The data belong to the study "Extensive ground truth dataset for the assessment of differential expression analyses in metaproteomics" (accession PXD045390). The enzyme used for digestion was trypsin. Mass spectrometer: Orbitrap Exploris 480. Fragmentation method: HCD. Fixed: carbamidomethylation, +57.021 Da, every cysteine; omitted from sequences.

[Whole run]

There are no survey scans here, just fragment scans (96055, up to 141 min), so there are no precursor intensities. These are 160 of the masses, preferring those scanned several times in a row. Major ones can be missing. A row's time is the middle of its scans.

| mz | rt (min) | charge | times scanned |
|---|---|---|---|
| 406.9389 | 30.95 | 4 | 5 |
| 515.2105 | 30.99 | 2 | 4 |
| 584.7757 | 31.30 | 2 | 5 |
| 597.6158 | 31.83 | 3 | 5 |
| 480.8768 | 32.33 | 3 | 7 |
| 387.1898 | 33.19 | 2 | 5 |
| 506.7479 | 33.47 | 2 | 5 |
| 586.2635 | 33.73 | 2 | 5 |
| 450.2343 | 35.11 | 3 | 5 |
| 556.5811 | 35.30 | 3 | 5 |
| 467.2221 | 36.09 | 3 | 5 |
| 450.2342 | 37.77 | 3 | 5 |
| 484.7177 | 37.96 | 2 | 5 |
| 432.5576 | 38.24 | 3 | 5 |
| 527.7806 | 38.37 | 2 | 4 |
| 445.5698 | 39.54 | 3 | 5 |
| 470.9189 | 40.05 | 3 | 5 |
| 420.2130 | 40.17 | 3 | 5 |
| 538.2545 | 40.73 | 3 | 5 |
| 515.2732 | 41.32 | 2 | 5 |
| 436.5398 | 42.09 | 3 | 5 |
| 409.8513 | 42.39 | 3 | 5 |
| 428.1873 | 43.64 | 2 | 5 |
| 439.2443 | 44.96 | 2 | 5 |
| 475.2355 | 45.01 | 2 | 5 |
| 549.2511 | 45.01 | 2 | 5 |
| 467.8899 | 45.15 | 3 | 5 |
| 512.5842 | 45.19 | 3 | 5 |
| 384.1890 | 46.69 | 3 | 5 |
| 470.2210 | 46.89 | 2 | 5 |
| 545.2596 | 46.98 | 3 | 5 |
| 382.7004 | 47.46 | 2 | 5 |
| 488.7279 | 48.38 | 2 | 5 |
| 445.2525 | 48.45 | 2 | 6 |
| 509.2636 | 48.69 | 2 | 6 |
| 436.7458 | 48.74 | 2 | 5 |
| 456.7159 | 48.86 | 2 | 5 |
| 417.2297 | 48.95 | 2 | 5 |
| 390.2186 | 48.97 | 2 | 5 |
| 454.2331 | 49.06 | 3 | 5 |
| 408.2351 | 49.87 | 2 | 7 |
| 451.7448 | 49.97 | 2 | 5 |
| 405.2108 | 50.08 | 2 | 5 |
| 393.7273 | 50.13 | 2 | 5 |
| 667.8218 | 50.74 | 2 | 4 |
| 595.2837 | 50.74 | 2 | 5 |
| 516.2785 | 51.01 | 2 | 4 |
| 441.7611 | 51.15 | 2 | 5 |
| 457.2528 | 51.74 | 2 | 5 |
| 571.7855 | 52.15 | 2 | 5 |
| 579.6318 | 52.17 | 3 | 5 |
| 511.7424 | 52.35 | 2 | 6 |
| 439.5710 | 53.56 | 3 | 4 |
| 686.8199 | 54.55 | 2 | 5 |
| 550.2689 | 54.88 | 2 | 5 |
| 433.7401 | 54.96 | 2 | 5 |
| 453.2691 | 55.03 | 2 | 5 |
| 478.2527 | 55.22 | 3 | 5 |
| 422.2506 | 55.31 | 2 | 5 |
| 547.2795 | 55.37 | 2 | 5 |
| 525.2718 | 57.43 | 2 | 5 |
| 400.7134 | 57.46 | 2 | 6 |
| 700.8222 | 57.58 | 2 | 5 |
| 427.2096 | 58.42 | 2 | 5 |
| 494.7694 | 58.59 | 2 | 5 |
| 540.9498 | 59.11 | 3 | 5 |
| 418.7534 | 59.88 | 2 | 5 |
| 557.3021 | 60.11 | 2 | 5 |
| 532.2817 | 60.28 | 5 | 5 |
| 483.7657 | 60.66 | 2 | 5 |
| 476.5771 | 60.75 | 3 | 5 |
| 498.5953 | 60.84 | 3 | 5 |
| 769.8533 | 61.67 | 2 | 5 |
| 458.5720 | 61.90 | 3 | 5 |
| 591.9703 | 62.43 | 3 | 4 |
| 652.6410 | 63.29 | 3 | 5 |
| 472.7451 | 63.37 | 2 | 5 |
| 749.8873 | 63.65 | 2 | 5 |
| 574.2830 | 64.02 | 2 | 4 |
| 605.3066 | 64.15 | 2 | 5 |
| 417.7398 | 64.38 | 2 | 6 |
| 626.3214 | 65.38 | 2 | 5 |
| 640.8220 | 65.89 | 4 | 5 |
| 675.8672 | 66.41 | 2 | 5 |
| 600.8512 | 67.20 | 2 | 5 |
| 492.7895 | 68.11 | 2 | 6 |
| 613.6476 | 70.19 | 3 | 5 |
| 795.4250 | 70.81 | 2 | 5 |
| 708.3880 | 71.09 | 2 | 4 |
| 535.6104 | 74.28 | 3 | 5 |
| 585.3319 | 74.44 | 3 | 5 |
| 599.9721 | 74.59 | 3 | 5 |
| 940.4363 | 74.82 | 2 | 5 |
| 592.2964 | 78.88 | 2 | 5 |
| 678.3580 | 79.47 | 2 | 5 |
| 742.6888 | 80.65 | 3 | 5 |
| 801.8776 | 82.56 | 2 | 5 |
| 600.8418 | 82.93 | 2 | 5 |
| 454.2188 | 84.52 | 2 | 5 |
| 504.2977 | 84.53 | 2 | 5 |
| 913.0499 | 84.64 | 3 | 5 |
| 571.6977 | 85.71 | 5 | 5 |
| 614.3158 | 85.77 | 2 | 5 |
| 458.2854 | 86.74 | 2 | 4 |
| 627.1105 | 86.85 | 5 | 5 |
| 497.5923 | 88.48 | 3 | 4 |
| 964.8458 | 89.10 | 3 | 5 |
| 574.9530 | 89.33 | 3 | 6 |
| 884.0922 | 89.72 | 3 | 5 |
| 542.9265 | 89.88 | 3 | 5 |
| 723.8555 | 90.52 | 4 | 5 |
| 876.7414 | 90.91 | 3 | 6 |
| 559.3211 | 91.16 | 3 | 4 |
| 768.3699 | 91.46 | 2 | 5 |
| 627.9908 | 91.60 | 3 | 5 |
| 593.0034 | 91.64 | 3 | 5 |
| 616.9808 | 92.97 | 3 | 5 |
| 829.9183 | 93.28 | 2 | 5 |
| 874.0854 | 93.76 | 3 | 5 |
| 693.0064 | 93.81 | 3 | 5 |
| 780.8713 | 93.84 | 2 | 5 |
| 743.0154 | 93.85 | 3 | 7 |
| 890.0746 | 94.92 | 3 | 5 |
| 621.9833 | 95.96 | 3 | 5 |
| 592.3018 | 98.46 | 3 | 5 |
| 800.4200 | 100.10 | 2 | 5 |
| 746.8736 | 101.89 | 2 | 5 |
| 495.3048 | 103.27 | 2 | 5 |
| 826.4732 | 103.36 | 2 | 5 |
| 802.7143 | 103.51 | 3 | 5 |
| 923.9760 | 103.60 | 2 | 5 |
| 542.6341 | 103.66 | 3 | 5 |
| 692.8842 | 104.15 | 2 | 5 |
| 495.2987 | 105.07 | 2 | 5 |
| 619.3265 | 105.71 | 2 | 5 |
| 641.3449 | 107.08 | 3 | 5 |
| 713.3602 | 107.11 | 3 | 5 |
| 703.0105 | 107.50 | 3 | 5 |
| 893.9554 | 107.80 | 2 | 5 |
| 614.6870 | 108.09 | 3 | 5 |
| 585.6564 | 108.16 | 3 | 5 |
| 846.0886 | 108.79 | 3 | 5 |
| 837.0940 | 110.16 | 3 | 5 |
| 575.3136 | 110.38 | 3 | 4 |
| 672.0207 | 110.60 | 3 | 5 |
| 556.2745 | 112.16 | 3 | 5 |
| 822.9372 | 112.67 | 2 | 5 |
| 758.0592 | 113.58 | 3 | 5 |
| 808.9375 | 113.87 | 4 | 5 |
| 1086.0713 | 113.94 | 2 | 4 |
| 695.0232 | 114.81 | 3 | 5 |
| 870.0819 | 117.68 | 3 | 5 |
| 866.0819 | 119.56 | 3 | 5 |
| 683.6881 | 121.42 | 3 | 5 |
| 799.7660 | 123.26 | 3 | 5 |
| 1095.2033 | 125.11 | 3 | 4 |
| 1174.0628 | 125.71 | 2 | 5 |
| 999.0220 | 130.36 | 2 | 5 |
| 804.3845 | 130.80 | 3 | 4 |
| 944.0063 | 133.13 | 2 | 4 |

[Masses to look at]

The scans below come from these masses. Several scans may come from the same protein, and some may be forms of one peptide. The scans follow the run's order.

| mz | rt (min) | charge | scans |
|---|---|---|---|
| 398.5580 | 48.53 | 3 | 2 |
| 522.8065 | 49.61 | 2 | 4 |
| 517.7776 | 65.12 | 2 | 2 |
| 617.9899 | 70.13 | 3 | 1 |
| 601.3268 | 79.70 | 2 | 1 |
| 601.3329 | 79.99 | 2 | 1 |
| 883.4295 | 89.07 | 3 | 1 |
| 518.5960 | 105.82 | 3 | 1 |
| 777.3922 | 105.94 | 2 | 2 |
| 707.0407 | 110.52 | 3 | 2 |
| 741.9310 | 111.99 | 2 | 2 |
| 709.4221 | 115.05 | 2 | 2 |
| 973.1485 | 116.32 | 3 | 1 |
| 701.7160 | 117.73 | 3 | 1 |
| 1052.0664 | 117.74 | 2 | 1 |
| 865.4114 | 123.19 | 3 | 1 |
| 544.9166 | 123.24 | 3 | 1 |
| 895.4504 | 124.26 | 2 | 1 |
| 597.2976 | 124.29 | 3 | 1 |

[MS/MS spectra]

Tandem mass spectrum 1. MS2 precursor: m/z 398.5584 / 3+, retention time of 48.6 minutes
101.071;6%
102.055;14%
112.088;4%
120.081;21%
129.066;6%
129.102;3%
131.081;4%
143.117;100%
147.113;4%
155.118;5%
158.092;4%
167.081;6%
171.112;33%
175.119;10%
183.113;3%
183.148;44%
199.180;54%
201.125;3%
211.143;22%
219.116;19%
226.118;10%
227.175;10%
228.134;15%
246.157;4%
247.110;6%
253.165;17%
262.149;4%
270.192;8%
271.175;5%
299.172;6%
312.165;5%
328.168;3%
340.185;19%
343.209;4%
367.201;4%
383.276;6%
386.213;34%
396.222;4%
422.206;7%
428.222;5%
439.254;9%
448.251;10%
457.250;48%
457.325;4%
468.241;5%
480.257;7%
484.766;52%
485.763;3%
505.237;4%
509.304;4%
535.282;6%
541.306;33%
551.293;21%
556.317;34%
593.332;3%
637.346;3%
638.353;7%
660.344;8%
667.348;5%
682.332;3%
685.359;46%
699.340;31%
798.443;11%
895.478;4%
Proposed peptide: none found

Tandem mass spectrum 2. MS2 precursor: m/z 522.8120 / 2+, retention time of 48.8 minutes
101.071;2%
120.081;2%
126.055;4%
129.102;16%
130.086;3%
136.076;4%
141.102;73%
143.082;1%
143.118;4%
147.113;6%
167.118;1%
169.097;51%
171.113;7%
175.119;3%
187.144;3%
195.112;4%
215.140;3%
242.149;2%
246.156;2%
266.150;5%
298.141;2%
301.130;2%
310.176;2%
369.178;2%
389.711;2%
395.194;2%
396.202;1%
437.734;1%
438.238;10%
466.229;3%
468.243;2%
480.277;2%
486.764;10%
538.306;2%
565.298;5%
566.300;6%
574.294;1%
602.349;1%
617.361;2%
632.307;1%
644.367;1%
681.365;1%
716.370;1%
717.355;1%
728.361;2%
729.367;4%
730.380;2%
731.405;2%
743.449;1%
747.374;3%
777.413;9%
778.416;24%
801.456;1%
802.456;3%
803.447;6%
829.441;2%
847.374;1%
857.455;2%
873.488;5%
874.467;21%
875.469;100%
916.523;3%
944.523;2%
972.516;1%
Proposed peptide: KLWTQLQK
Chance of being right: 0.65
Fragment assignments:
y_1: 147.113
y_5: 617.361
y_6: 803.447
y_7: 916.523
y_1-H2O: 129.102
y_1-NH3: 130.086
imm Q: 101.071

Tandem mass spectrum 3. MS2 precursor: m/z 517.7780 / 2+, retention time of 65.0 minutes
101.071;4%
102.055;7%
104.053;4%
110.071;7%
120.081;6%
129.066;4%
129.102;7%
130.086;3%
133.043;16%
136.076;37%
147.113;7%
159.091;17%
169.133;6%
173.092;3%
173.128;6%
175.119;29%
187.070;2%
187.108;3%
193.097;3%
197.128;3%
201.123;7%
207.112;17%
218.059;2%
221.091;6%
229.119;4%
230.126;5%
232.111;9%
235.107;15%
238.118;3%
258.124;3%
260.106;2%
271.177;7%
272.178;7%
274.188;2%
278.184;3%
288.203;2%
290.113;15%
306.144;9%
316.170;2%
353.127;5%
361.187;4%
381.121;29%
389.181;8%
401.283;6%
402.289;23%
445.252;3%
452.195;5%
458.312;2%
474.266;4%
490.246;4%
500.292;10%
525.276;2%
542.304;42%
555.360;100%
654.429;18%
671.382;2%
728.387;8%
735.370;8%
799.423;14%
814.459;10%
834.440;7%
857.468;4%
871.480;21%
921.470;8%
Proposed peptide: YGCVPIVAR
Chance of being right: 0.99
Fragment assignments:
y_1: 175.119
y_4: 458.312
y_5: 555.360
y_5²⁺: 278.184
y_6: 654.429
y_7: 814.459
y_8: 871.480
b_2: 221.091
b_3: 381.121
a_2: 193.097
a_3: 353.127
VP-CO internal: 169.133
VP internal: 197.128
GC internal: 218.059
CV-CO internal: 232.111
CV internal: 260.106
imm C(cam): 133.043
imm Y: 136.076

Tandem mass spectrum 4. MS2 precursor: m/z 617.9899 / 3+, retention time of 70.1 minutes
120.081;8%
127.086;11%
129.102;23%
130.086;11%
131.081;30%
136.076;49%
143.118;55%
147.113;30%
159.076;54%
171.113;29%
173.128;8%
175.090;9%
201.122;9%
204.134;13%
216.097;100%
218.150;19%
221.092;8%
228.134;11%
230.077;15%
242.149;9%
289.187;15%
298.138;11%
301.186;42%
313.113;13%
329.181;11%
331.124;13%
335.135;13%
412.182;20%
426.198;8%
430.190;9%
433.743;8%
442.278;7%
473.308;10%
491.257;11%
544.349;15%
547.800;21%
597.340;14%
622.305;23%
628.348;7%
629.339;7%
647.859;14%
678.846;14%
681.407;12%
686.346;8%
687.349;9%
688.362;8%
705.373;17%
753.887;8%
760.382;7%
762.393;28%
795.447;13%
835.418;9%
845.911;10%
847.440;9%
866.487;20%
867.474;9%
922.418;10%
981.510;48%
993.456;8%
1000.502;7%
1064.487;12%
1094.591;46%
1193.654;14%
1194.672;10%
Proposed peptide: TGGLNDTVIDANHAALAAK
Chance of being right: 0.99
Fragment assignments:
y_1: 147.113
y_2: 218.150
y_3: 289.187
y_5: 473.308
y_6: 544.349
y_7: 681.407
y_8: 795.447
y_9: 866.487
y_9²⁺: 433.743
y_10: 981.510
y_10²⁺: 491.257
y_11: 1094.591
y_11²⁺: 547.800
y_12: 1193.654
y_12²⁺: 597.340
y_13²⁺: 647.859
y_14²⁺: 705.373
y_15²⁺: 762.393
y_17²⁺: 847.440
b_2: 159.076
b_3: 216.097
b_4: 329.181
y_1-H2O: 129.102
y_1-NH3: 130.086
y_2-NH3: 201.122
y_15-NH3²⁺: 753.887
b_5-NH3: 426.198
a_2: 131.081
a_4: 301.186
GL-CO internal: 143.118
GL internal: 171.113
LN internal: 228.134
ND internal: 230.077
NDT-H2O internal: 313.113
NDT internal: 331.124
NDTV internal: 430.190

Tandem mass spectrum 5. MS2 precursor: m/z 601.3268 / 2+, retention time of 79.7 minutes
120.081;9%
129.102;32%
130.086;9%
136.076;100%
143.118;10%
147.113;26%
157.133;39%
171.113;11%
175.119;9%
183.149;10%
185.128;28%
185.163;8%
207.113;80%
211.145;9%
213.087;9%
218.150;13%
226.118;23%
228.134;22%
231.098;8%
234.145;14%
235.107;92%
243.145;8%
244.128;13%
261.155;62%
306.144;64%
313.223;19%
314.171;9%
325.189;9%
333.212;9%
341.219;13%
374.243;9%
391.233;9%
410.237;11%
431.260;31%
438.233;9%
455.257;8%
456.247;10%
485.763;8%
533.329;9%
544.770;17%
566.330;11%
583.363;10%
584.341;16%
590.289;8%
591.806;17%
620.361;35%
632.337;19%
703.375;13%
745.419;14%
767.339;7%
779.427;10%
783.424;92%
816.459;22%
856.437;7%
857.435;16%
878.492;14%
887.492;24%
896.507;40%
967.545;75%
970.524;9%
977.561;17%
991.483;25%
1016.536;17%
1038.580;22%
Proposed peptide: YAALYSSLVSK
Chance of being right: 0.99
Fragment assignments:
y_1: 147.113
y_2: 234.145
y_3: 333.212
y_5: 533.329
y_6: 620.361
y_7: 783.424
y_8: 896.507
y_9: 967.545
y_10: 1038.580
b_2: 235.107
b_3: 306.144
y_1-H2O: 129.102
y_1-NH3: 130.086
y_8-H2O: 878.492
a_2: 207.113
imm Y: 136.076
Probably mixed in: ALEAALSQIER/2 at m/z 600.83, with y_1 175.119, b_2 185.128, b_3 314.171, b_5 456.247, y_5 632.337, y_6 745.419, y_7 816.459, y_8 887.492, y_9 1016.536

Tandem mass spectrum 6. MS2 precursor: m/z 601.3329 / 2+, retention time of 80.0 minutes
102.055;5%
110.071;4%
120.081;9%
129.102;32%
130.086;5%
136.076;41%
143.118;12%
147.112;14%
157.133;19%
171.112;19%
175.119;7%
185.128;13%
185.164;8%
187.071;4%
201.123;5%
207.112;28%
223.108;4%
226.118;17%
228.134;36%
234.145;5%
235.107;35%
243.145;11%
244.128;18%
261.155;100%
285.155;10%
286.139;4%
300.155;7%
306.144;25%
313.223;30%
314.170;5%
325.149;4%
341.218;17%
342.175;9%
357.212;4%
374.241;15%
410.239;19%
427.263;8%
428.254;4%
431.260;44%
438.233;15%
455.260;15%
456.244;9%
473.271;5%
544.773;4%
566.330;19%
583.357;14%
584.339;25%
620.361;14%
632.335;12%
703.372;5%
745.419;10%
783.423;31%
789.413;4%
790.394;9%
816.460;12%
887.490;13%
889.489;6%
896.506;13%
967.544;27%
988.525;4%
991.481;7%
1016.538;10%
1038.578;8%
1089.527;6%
The same precursor as scan 5 and at about the same time. Recurring here: scan 5's b_3, y_1, y_2, y_6, y_7, y_8, y_9 and y_10.
Proposed peptide: YAALYSSLVSK
Chance of being right: 0.90
Fragment assignments:
y_1: 147.112
y_2: 234.145
y_6: 620.361
y_7: 783.423
y_8: 896.506
y_9: 967.544
y_10: 1038.578
b_2: 235.107
b_3: 306.144
y_1-H2O: 129.102
y_1-NH3: 130.086
a_2: 207.112
imm Y: 136.076
Probably mixed in: ALEAALSQIER/2 at m/z 600.83, with y_1 175.119, b_2 185.128, b_3 314.170, b_5 456.244, y_5 632.335, y_6 745.419, y_7 816.460, y_8 887.490, y_9 1016.538

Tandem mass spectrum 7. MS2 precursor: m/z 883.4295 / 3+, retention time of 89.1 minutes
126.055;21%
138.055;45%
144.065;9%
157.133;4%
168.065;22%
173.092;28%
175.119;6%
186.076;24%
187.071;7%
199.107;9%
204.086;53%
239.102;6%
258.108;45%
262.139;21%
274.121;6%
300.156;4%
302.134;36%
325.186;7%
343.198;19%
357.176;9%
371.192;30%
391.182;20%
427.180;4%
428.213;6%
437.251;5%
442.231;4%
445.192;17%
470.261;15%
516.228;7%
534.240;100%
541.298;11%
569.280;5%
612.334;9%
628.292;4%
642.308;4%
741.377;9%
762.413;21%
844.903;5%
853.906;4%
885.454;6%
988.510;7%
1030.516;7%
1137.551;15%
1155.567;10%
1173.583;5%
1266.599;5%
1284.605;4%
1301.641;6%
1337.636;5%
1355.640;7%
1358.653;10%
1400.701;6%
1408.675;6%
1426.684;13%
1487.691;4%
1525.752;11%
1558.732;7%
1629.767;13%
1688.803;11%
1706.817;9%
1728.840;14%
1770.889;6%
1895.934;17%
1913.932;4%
Proposed peptide: unidentified

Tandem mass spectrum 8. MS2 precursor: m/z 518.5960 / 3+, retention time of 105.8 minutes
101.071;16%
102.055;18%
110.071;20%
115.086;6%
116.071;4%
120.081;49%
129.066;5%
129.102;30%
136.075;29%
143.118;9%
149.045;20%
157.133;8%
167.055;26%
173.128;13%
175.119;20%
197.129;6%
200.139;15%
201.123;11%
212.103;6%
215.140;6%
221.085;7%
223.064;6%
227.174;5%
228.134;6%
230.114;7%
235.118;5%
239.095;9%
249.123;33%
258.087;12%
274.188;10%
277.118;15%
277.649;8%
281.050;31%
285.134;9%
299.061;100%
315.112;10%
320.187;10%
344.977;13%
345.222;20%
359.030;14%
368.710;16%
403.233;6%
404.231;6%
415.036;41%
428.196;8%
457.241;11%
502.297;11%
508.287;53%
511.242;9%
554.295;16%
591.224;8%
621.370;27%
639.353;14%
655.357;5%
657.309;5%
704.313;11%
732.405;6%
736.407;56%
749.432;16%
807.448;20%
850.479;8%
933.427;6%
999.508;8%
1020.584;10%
Proposed peptide: FEPCGLTQLYGLR
Chance of being right: 0.99
Fragment assignments:
y_1: 175.119
y_3: 345.222
y_4: 508.287
y_5: 621.370
y_6: 749.432
y_7: 850.479
y_9: 1020.584
b_2: 277.118
b_5: 591.224
b_6: 704.313
y_6-NH3: 732.405
a_2: 249.123
PCG internal: 315.112
PCGL internal: 428.196
imm Q: 101.071
imm E: 102.055
imm F: 120.081
imm Y: 136.075
Probably mixed in: AKQEPLTVFHSALENIAPHVEVR/5 at m/z 517.88, with b_2 200.139, y_2 274.188, y_3 403.233, b_4 457.241, y_4 502.297, b_5 554.295, y_5 639.353, y_6 736.407, y_7 807.448

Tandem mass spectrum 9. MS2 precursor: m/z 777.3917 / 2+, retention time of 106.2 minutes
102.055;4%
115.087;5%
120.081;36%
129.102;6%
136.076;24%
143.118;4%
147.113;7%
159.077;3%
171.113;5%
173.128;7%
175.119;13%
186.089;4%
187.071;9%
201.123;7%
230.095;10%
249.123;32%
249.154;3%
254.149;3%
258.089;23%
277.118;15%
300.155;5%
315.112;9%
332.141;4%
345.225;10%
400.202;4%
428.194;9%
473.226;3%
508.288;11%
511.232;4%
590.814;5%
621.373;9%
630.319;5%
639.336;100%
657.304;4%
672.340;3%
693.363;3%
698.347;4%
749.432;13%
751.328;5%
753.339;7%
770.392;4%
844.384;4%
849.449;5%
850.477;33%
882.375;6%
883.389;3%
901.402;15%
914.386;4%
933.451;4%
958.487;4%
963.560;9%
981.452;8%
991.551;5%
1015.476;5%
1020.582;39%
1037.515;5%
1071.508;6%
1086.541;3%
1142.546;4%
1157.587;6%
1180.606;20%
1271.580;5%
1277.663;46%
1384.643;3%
The same neutral mass as scan 8, in a different charge state and at about the same time. Shared peaks include scan 8's b_2, y_1, y_3, y_4, y_5, y_6, y_7 and y_9.
Proposed peptide: FEPCGLTQLYGLR
Chance of being right: 0.99
Fragment assignments:
y_1: 175.119
y_3: 345.225
y_4: 508.288
y_5: 621.373
y_6: 749.432
y_7: 850.477
y_8: 963.560
y_9: 1020.582
y_10: 1180.606
y_10²⁺: 590.814
y_11: 1277.663
y_11²⁺: 639.336
b_2: 277.118
a_2: 249.123
GL-CO internal: 143.118
GL internal: 171.113
PC-CO internal: 230.095
PC internal: 258.089
PCG internal: 315.112
PCGL internal: 428.194
PCGLTQ internal: 657.304
imm E: 102.055
imm F: 120.081
imm Y: 136.076

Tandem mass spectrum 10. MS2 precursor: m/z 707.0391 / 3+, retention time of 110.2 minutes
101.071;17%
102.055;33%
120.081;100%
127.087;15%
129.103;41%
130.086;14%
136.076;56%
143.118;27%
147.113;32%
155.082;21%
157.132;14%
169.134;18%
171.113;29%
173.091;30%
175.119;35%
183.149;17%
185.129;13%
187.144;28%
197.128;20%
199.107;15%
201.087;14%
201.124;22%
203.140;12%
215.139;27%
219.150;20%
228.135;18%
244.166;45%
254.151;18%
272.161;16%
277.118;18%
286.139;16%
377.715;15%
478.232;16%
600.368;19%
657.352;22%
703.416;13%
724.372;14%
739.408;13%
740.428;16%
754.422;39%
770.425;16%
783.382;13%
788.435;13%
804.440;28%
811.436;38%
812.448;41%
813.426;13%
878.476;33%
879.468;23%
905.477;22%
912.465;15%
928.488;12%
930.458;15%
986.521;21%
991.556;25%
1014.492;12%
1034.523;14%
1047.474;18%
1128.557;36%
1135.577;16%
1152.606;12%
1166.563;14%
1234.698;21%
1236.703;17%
Proposed peptide: VATGIQFAPVTETGM[+15.9949]LQAIR
Chance of being right: 0.90
Fragment assignments:
y_1: 175.119
y_7: 804.440
y_8: 905.477
y_9: 1034.523
y_10: 1135.577
b_2: 171.113
b_3: 272.161
b_8: 788.435
y_12-H2O²⁺: 657.352
b_3-H2O: 254.151
b_8-H2O: 770.425
a_2: 143.118
a_3: 244.166
imm Q: 101.071
imm E: 102.055
imm F: 120.081

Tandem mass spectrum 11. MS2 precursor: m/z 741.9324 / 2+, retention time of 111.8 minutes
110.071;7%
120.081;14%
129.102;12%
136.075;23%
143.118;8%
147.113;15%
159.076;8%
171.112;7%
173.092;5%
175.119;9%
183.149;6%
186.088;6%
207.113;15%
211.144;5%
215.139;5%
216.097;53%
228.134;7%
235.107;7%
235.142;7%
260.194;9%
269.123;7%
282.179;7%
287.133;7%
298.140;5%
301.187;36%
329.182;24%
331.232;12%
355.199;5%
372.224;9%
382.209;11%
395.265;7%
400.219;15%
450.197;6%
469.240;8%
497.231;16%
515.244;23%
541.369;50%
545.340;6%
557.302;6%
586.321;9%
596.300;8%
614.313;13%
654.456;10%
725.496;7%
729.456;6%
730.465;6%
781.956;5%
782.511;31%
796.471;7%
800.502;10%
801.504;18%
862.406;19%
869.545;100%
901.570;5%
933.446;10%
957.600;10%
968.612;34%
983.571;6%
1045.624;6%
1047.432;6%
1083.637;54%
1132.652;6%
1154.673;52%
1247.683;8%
Proposed peptide: TGGLADVSGALPIALK
Chance of being right: 0.99
Fragment assignments:
y_1: 147.113
y_2: 260.194
y_3: 331.232
y_5: 541.369
y_6: 654.456
y_7: 725.496
y_8: 782.511
y_9: 869.545
y_10: 968.612
y_11: 1083.637
y_12: 1154.673
b_2: 159.076
b_3: 216.097
b_4: 329.182
b_5: 400.219
b_6: 515.244
b_7: 614.313
y_1-H2O: 129.102
b_5-H2O: 382.209
b_6-H2O: 497.231
b_7-H2O: 596.300
a_4: 301.187
a_5: 372.224
a_7: 586.321
GL-CO internal: 143.118
GL internal: 171.112
LP-CO internal: 183.149
LP internal: 211.144
GGL internal: 228.134
ALP internal: 282.179
ALPI internal: 395.265

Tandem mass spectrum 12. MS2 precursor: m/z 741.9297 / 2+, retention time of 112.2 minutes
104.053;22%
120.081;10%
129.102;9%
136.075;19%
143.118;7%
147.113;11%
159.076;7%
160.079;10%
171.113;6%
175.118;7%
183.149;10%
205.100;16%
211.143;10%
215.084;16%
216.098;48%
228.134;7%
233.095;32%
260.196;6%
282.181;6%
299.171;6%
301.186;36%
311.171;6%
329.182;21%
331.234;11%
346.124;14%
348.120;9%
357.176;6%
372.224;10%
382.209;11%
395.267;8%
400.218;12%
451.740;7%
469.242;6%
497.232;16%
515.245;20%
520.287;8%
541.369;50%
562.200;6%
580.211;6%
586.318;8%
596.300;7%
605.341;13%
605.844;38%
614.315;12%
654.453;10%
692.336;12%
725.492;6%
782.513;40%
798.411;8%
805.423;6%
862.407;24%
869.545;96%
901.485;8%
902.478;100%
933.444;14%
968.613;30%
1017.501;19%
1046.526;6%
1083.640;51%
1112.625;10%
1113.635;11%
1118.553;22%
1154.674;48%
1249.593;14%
The same precursor as scan 11 and at about the same time. Shared peaks include that scan's y_5, y_6, y_7, y_8, y_9, y_10, y_11 and y_12.
Proposed peptide: TGGLADVSGALPIALK
Chance of being right: 0.99
Fragment assignments:
y_1: 147.113
y_2: 260.196
y_3: 331.234
y_5: 541.369
y_6: 654.453
y_7: 725.492
y_8: 782.513
y_9: 869.545
y_10: 968.613
y_11: 1083.640
y_12: 1154.674
b_2: 159.076
b_3: 216.098
b_4: 329.182
b_5: 400.218
b_6: 515.245
b_7: 614.315
y_1-H2O: 129.102
b_4-H2O: 311.171
b_5-H2O: 382.209
b_6-H2O: 497.232
b_7-H2O: 596.300
a_4: 301.186
a_5: 372.224
a_7: 586.318
GL-CO internal: 143.118
GL internal: 171.113
LP-CO internal: 183.149
LP internal: 211.143
GGL internal: 228.134
ALP internal: 282.181
GGLA internal: 299.171
GLAD internal: 357.176
ALPI internal: 395.267
Probably mixed in: MTMTDPLGDMLTR/2 at m/z 741.34, with y_1 175.118, b_2 233.095, y_4 520.287, b_5 580.211, y_6 692.336, y_7 805.423, y_8 902.478, y_9 1017.501, y_10 1118.553, y_11 1249.593

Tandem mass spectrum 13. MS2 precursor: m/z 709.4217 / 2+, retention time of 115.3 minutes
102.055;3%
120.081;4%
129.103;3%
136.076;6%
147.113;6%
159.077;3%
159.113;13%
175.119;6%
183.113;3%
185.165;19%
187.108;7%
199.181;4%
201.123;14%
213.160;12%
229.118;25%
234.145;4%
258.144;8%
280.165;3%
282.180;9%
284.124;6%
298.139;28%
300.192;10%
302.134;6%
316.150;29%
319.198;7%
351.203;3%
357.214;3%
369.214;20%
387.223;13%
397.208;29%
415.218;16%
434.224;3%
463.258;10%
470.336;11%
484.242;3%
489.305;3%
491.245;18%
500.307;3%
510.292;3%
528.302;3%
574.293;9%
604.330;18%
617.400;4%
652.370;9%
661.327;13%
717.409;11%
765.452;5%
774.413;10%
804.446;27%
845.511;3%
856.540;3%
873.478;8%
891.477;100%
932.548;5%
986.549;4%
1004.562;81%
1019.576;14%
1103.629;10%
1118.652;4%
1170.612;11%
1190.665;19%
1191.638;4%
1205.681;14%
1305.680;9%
Proposed peptide: VLSVSSEVFPLIK
Chance of being right: 0.99
Fragment assignments:
y_1: 147.113
y_4: 470.336
y_5: 617.400
y_7: 845.511
y_8: 932.548
y_9: 1019.576
y_9²⁺: 510.292
y_10: 1118.652
y_11: 1205.681
b_2: 213.160
b_3: 300.192
y_1-H2O: 129.103
b_3-H2O: 282.180
a_2: 185.165
imm E: 102.055
imm F: 120.081
Probably mixed in: LDSVISSLLGDTAK/2 at m/z 709.89, with b_2 229.118, b_3 316.150, y_3 319.198, b_4 415.218, y_4 434.224, y_5 491.245, b_5 528.302, y_6 604.330, y_7 717.409, y_8 804.446, y_9 891.477, y_10 1004.562, y_11 1103.629, y_12 1190.665

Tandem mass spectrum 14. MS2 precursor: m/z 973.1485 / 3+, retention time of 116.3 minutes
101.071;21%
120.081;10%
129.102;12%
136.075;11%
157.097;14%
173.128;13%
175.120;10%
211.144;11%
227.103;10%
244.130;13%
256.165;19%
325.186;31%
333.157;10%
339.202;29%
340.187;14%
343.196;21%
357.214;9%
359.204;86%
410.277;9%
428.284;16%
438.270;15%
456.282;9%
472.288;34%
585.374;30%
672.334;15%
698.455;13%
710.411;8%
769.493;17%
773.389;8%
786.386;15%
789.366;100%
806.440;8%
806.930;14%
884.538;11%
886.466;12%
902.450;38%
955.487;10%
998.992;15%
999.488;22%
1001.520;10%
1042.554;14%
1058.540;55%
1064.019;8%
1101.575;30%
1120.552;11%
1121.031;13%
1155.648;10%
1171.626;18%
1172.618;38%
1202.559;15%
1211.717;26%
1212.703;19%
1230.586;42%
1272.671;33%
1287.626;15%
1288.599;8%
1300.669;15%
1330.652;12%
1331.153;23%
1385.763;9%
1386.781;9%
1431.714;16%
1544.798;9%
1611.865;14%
Proposed peptide: VGVSIGYNEPMSHLMQAGCDAIIIPSR as its M+2 isotope
Chance of being right: 0.95
Fragment assignments:
y_1: 175.120
y_3: 359.204
y_4: 472.288
y_5: 585.374
y_6: 698.455
y_7: 769.493
y_10: 1101.575
y_11: 1172.618
y_12: 1300.669
y_13: 1431.714
y_14: 1544.798
y_18²⁺: 998.992
y_20²⁺: 1120.552
y_22²⁺: 1230.586
y_24²⁺: 1330.652
b_2: 157.097
b_3: 256.165
b_4: 343.196
b_5: 456.282
b_4-H2O: 325.186
b_5-H2O: 438.270
b_8-NH3: 773.389
b_10-NH3: 999.488
a_2: 129.102
a_5: 428.284
IP internal: 211.144
EP internal: 227.103
GVS internal: 244.130
GVSI internal: 357.214
imm Q: 101.071
imm Y: 136.075
y_24²⁺+i: 1331.153

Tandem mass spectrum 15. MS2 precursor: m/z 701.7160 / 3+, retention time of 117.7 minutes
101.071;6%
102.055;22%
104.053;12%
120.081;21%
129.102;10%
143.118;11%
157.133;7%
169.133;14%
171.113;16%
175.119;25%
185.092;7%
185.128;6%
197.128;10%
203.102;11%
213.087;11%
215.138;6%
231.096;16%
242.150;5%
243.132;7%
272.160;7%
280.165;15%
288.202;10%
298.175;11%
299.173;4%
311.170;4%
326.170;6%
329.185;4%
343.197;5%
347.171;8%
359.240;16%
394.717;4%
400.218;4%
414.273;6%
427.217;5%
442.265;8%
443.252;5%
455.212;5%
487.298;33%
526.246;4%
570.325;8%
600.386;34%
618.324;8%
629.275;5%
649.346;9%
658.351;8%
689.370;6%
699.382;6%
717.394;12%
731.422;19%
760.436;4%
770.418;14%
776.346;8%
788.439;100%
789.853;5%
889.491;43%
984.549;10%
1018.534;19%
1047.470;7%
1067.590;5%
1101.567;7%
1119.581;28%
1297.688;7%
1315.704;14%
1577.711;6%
Relative to scan 10, this peptide measures about 15.97 Da lighter. Shared peaks include that scan's b_2, b_3 and y_1. Moved by the same mass: scan 10's y_8 to 889.491, y_9 to 1018.534.
Proposed peptide: VATGIQFAPVTETGMLQAIR
Chance of being right: 0.99
Fragment assignments:
y_1: 175.119
y_2: 288.202
y_3: 359.240
y_4: 487.298
y_5: 600.386
y_6: 731.422
y_8: 889.491
y_9: 1018.534
y_10: 1119.581
y_12²⁺: 658.351
b_2: 171.113
b_3: 272.160
b_4: 329.185
b_5: 442.265
b_6: 570.325
b_7: 717.394
b_10: 984.549
y_10-H2O: 1101.567
y_12-H2O²⁺: 649.346
b_4-H2O: 311.170
b_7-H2O: 699.382
b_8-H2O: 770.418
b_11-H2O: 1067.590
b_13-H2O: 1297.688
a_2: 143.118
a_5: 414.273
AI-CO internal: 157.133
PV-CO internal: 169.133
AI internal: 185.128
PV internal: 197.128
TE-CO internal: 203.102
TE-H2O internal: 213.087
TE internal: 231.096
IQ internal: 242.150
PVT-H2O internal: 280.165
PVT internal: 298.175
GIQ internal: 299.173
ATGI internal: 343.197
QFA internal: 347.171
TGIQ internal: 400.218
PVTE internal: 427.217
imm Q: 101.071
imm E: 102.055
imm M: 104.053
imm F: 120.081

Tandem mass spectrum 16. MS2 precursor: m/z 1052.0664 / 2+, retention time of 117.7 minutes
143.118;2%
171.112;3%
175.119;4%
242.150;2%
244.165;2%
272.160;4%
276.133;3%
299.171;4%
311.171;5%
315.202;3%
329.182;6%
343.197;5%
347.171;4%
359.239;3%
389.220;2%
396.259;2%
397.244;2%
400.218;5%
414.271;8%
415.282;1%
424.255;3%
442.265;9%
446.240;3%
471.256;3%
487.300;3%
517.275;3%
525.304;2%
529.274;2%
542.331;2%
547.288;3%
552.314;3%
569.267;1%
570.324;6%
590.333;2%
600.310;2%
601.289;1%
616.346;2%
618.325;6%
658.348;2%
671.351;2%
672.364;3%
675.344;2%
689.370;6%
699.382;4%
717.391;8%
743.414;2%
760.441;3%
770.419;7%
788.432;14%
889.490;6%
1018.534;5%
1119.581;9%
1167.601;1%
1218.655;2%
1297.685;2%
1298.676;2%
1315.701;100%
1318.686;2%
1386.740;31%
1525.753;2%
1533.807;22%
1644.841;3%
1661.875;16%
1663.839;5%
The same neutral mass as scan 15, at another charge and at about the same time. Recurring here: scan 15's b_7, y_1, y_3, y_4, y_8, y_9, y_10 and y_12²⁺.
Proposed peptide: VATGIQFAPVTETGMLQAIR
Chance of being right: 0.99
Fragment assignments:
y_1: 175.119
y_3: 359.239
y_4: 487.300
y_8: 889.490
y_9: 1018.534
y_10: 1119.581
y_11: 1218.655
y_12²⁺: 658.348
y_13: 1386.740
y_14: 1533.807
y_15: 1661.875
b_2: 171.112
b_3: 272.160
b_4: 329.182
b_5: 442.265
b_6: 570.324
b_7: 717.391
b_8: 788.432
y_15-NH3: 1644.841
b_4-H2O: 311.171
b_5-H2O: 424.255
b_6-H2O: 552.314
b_7-H2O: 699.382
b_8-H2O: 770.419
b_13-H2O: 1297.685
a_2: 143.118
a_3: 244.165
a_5: 414.271
a_6: 542.331
IQ internal: 242.150
QF internal: 276.133
GIQ internal: 299.171
ATGI internal: 343.197
QFA internal: 347.171
IQF internal: 389.220
TGIQ internal: 400.218
GIQF internal: 446.240

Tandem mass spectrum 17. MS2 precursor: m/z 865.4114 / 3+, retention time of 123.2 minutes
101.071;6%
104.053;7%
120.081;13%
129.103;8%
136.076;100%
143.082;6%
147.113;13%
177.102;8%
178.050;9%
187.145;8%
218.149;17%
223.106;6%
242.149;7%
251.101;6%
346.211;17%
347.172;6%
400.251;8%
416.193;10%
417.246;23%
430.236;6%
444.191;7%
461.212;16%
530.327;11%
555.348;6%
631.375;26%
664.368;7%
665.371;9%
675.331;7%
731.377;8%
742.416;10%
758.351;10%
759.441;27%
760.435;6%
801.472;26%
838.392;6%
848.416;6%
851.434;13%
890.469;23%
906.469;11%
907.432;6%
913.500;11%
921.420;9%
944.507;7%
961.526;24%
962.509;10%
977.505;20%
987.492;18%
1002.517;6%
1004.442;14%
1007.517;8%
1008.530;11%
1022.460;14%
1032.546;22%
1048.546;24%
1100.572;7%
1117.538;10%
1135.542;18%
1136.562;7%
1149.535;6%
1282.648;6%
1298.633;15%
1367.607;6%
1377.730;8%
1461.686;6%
Proposed peptide: unknown

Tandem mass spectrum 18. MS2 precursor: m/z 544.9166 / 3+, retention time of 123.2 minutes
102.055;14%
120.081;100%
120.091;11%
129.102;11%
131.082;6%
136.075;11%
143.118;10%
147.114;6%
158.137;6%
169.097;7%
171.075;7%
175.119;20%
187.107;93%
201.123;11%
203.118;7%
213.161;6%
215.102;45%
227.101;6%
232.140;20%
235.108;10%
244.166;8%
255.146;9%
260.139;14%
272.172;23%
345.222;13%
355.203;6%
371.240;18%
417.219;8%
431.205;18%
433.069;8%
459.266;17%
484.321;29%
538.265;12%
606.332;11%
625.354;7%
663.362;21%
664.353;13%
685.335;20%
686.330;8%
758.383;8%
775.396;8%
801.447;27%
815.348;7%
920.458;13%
Proposed peptide: unassigned

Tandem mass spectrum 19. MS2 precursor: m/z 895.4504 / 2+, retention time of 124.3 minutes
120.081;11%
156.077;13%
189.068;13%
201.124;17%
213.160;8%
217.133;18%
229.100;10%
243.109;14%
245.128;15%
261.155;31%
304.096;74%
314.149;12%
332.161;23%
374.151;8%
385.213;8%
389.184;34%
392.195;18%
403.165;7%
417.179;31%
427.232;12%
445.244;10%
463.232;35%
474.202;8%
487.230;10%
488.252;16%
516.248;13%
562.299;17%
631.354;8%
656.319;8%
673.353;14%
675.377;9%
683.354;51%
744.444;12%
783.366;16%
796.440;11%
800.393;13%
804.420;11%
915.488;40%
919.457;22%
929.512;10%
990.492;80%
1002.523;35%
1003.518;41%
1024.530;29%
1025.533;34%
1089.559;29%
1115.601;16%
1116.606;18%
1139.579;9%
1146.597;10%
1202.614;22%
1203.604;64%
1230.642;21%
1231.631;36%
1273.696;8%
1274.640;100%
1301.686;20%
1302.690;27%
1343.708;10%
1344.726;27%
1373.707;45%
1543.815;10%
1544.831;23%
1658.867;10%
Proposed peptide: GMDIVANVADEIVAMGGK
Chance of being right: 0.90
Fragment assignments:
y_3: 261.155
y_4: 392.195
y_5: 463.232
y_6: 562.299
y_7: 675.377
y_8: 804.420
y_9: 919.457
y_10: 990.492
y_11: 1089.559
y_12: 1203.604
y_13: 1274.640
y_14: 1373.707
b_2: 189.068
b_3: 304.096
b_4: 417.179
b_5: 516.248
b_8: 800.393
y_10-NH3²⁺: 487.230
b_8-NH3: 783.366
a_4: 389.184
a_5: 488.252
IV internal: 213.160
Probably mixed in: LRDFVLGGATDGVLENPMLPVLMSH/3 at m/z 894.47, with y_1 156.077, y_2 243.109, y_3 374.151, b_5 631.354, y_6 683.354, b_6 744.444, y_7 796.440, b_9 929.512, y_9 1024.530, b_12 1202.614, b_13 1301.686, b_15 1543.815

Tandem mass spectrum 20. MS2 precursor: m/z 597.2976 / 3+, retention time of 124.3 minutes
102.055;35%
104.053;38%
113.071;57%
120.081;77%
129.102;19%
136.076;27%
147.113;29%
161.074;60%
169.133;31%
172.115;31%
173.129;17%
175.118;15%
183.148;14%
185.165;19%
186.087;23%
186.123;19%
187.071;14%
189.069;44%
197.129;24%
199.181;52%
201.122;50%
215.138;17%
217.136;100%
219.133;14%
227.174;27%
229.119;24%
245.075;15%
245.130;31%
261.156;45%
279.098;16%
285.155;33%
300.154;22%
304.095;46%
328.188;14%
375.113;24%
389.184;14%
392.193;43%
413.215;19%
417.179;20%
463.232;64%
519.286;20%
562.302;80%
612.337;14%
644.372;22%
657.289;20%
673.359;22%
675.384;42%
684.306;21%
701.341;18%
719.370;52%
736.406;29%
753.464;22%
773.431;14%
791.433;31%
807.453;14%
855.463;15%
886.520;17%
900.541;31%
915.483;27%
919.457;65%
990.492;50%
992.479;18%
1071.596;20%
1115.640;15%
Same neutral mass as scan 19, in a different charge state and at about the same time. Shared peaks include that scan's b_4, y_3, y_4, y_5, y_6, y_7, y_9 and y_10.
Proposed peptide: GMDIVANVADEIVAMGGK
Chance of being right: 0.99
Fragment assignments:
y_1: 147.113
y_3: 261.156
y_4: 392.193
y_5: 463.232
y_6: 562.302
y_7: 675.384
y_9: 919.457
y_10: 990.492
b_2: 189.069
b_3: 304.095
b_4: 417.179
y_1-H2O: 129.102
y_2-H2O: 186.123
b_7-NH3: 684.306
a_2: 161.074
a_4: 389.184
VAN internal: 285.155
DIV internal: 328.188
imm E: 102.055
imm M: 104.053

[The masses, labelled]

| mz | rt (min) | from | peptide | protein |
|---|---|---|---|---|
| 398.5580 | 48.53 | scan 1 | not assigned | - |
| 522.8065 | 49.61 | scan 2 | KLWTQLQK (uncertain) | glgA, if the peptide is right |
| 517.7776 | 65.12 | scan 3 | YGCVPIVAR | glgA |
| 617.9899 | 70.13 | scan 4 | TGGLNDTVIDANHAALAAK | glgA |
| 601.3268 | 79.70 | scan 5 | YAALYSSLVSK | glgA |
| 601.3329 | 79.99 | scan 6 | YAALYSSLVSK | glgA |
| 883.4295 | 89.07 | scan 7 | not assigned | - |
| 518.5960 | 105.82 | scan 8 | FEPCGLTQLYGLR | glgA |
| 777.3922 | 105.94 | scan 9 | FEPCGLTQLYGLR | glgA |
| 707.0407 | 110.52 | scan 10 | VATGIQFAPVTETGM[+15.9949]LQAIR | glgA |
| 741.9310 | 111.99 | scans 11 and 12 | TGGLADVSGALPIALK | glgA |
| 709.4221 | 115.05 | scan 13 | VLSVSSEVFPLIK | glgA |
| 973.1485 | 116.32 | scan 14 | VGVSIGYNEPMSHLMQAGCDAIIIPSR as its M+2 isotope | glgA |
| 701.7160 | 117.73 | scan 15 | VATGIQFAPVTETGMLQAIR | glgA |
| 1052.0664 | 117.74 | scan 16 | VATGIQFAPVTETGMLQAIR | glgA |
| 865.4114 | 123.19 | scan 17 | not assigned | - |
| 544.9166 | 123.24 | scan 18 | not assigned | - |
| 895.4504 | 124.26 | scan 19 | GMDIVANVADEIVAMGGK | glgA |
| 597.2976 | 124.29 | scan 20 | GMDIVANVADEIVAMGGK | glgA |

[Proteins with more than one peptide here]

- Scans 3, 4, 5, 6, 8, 9, 10, 11, 12, 13, 14, 15, 16, 19 and 20: 9 peptides of Glycogen synthase (glgA, Q1MBS7, Rhizobium johnstonii). These scans cover residues 3-31, 305-322, 348-435 and 468-478 of its 480 residues. Scan 2 may belong here too.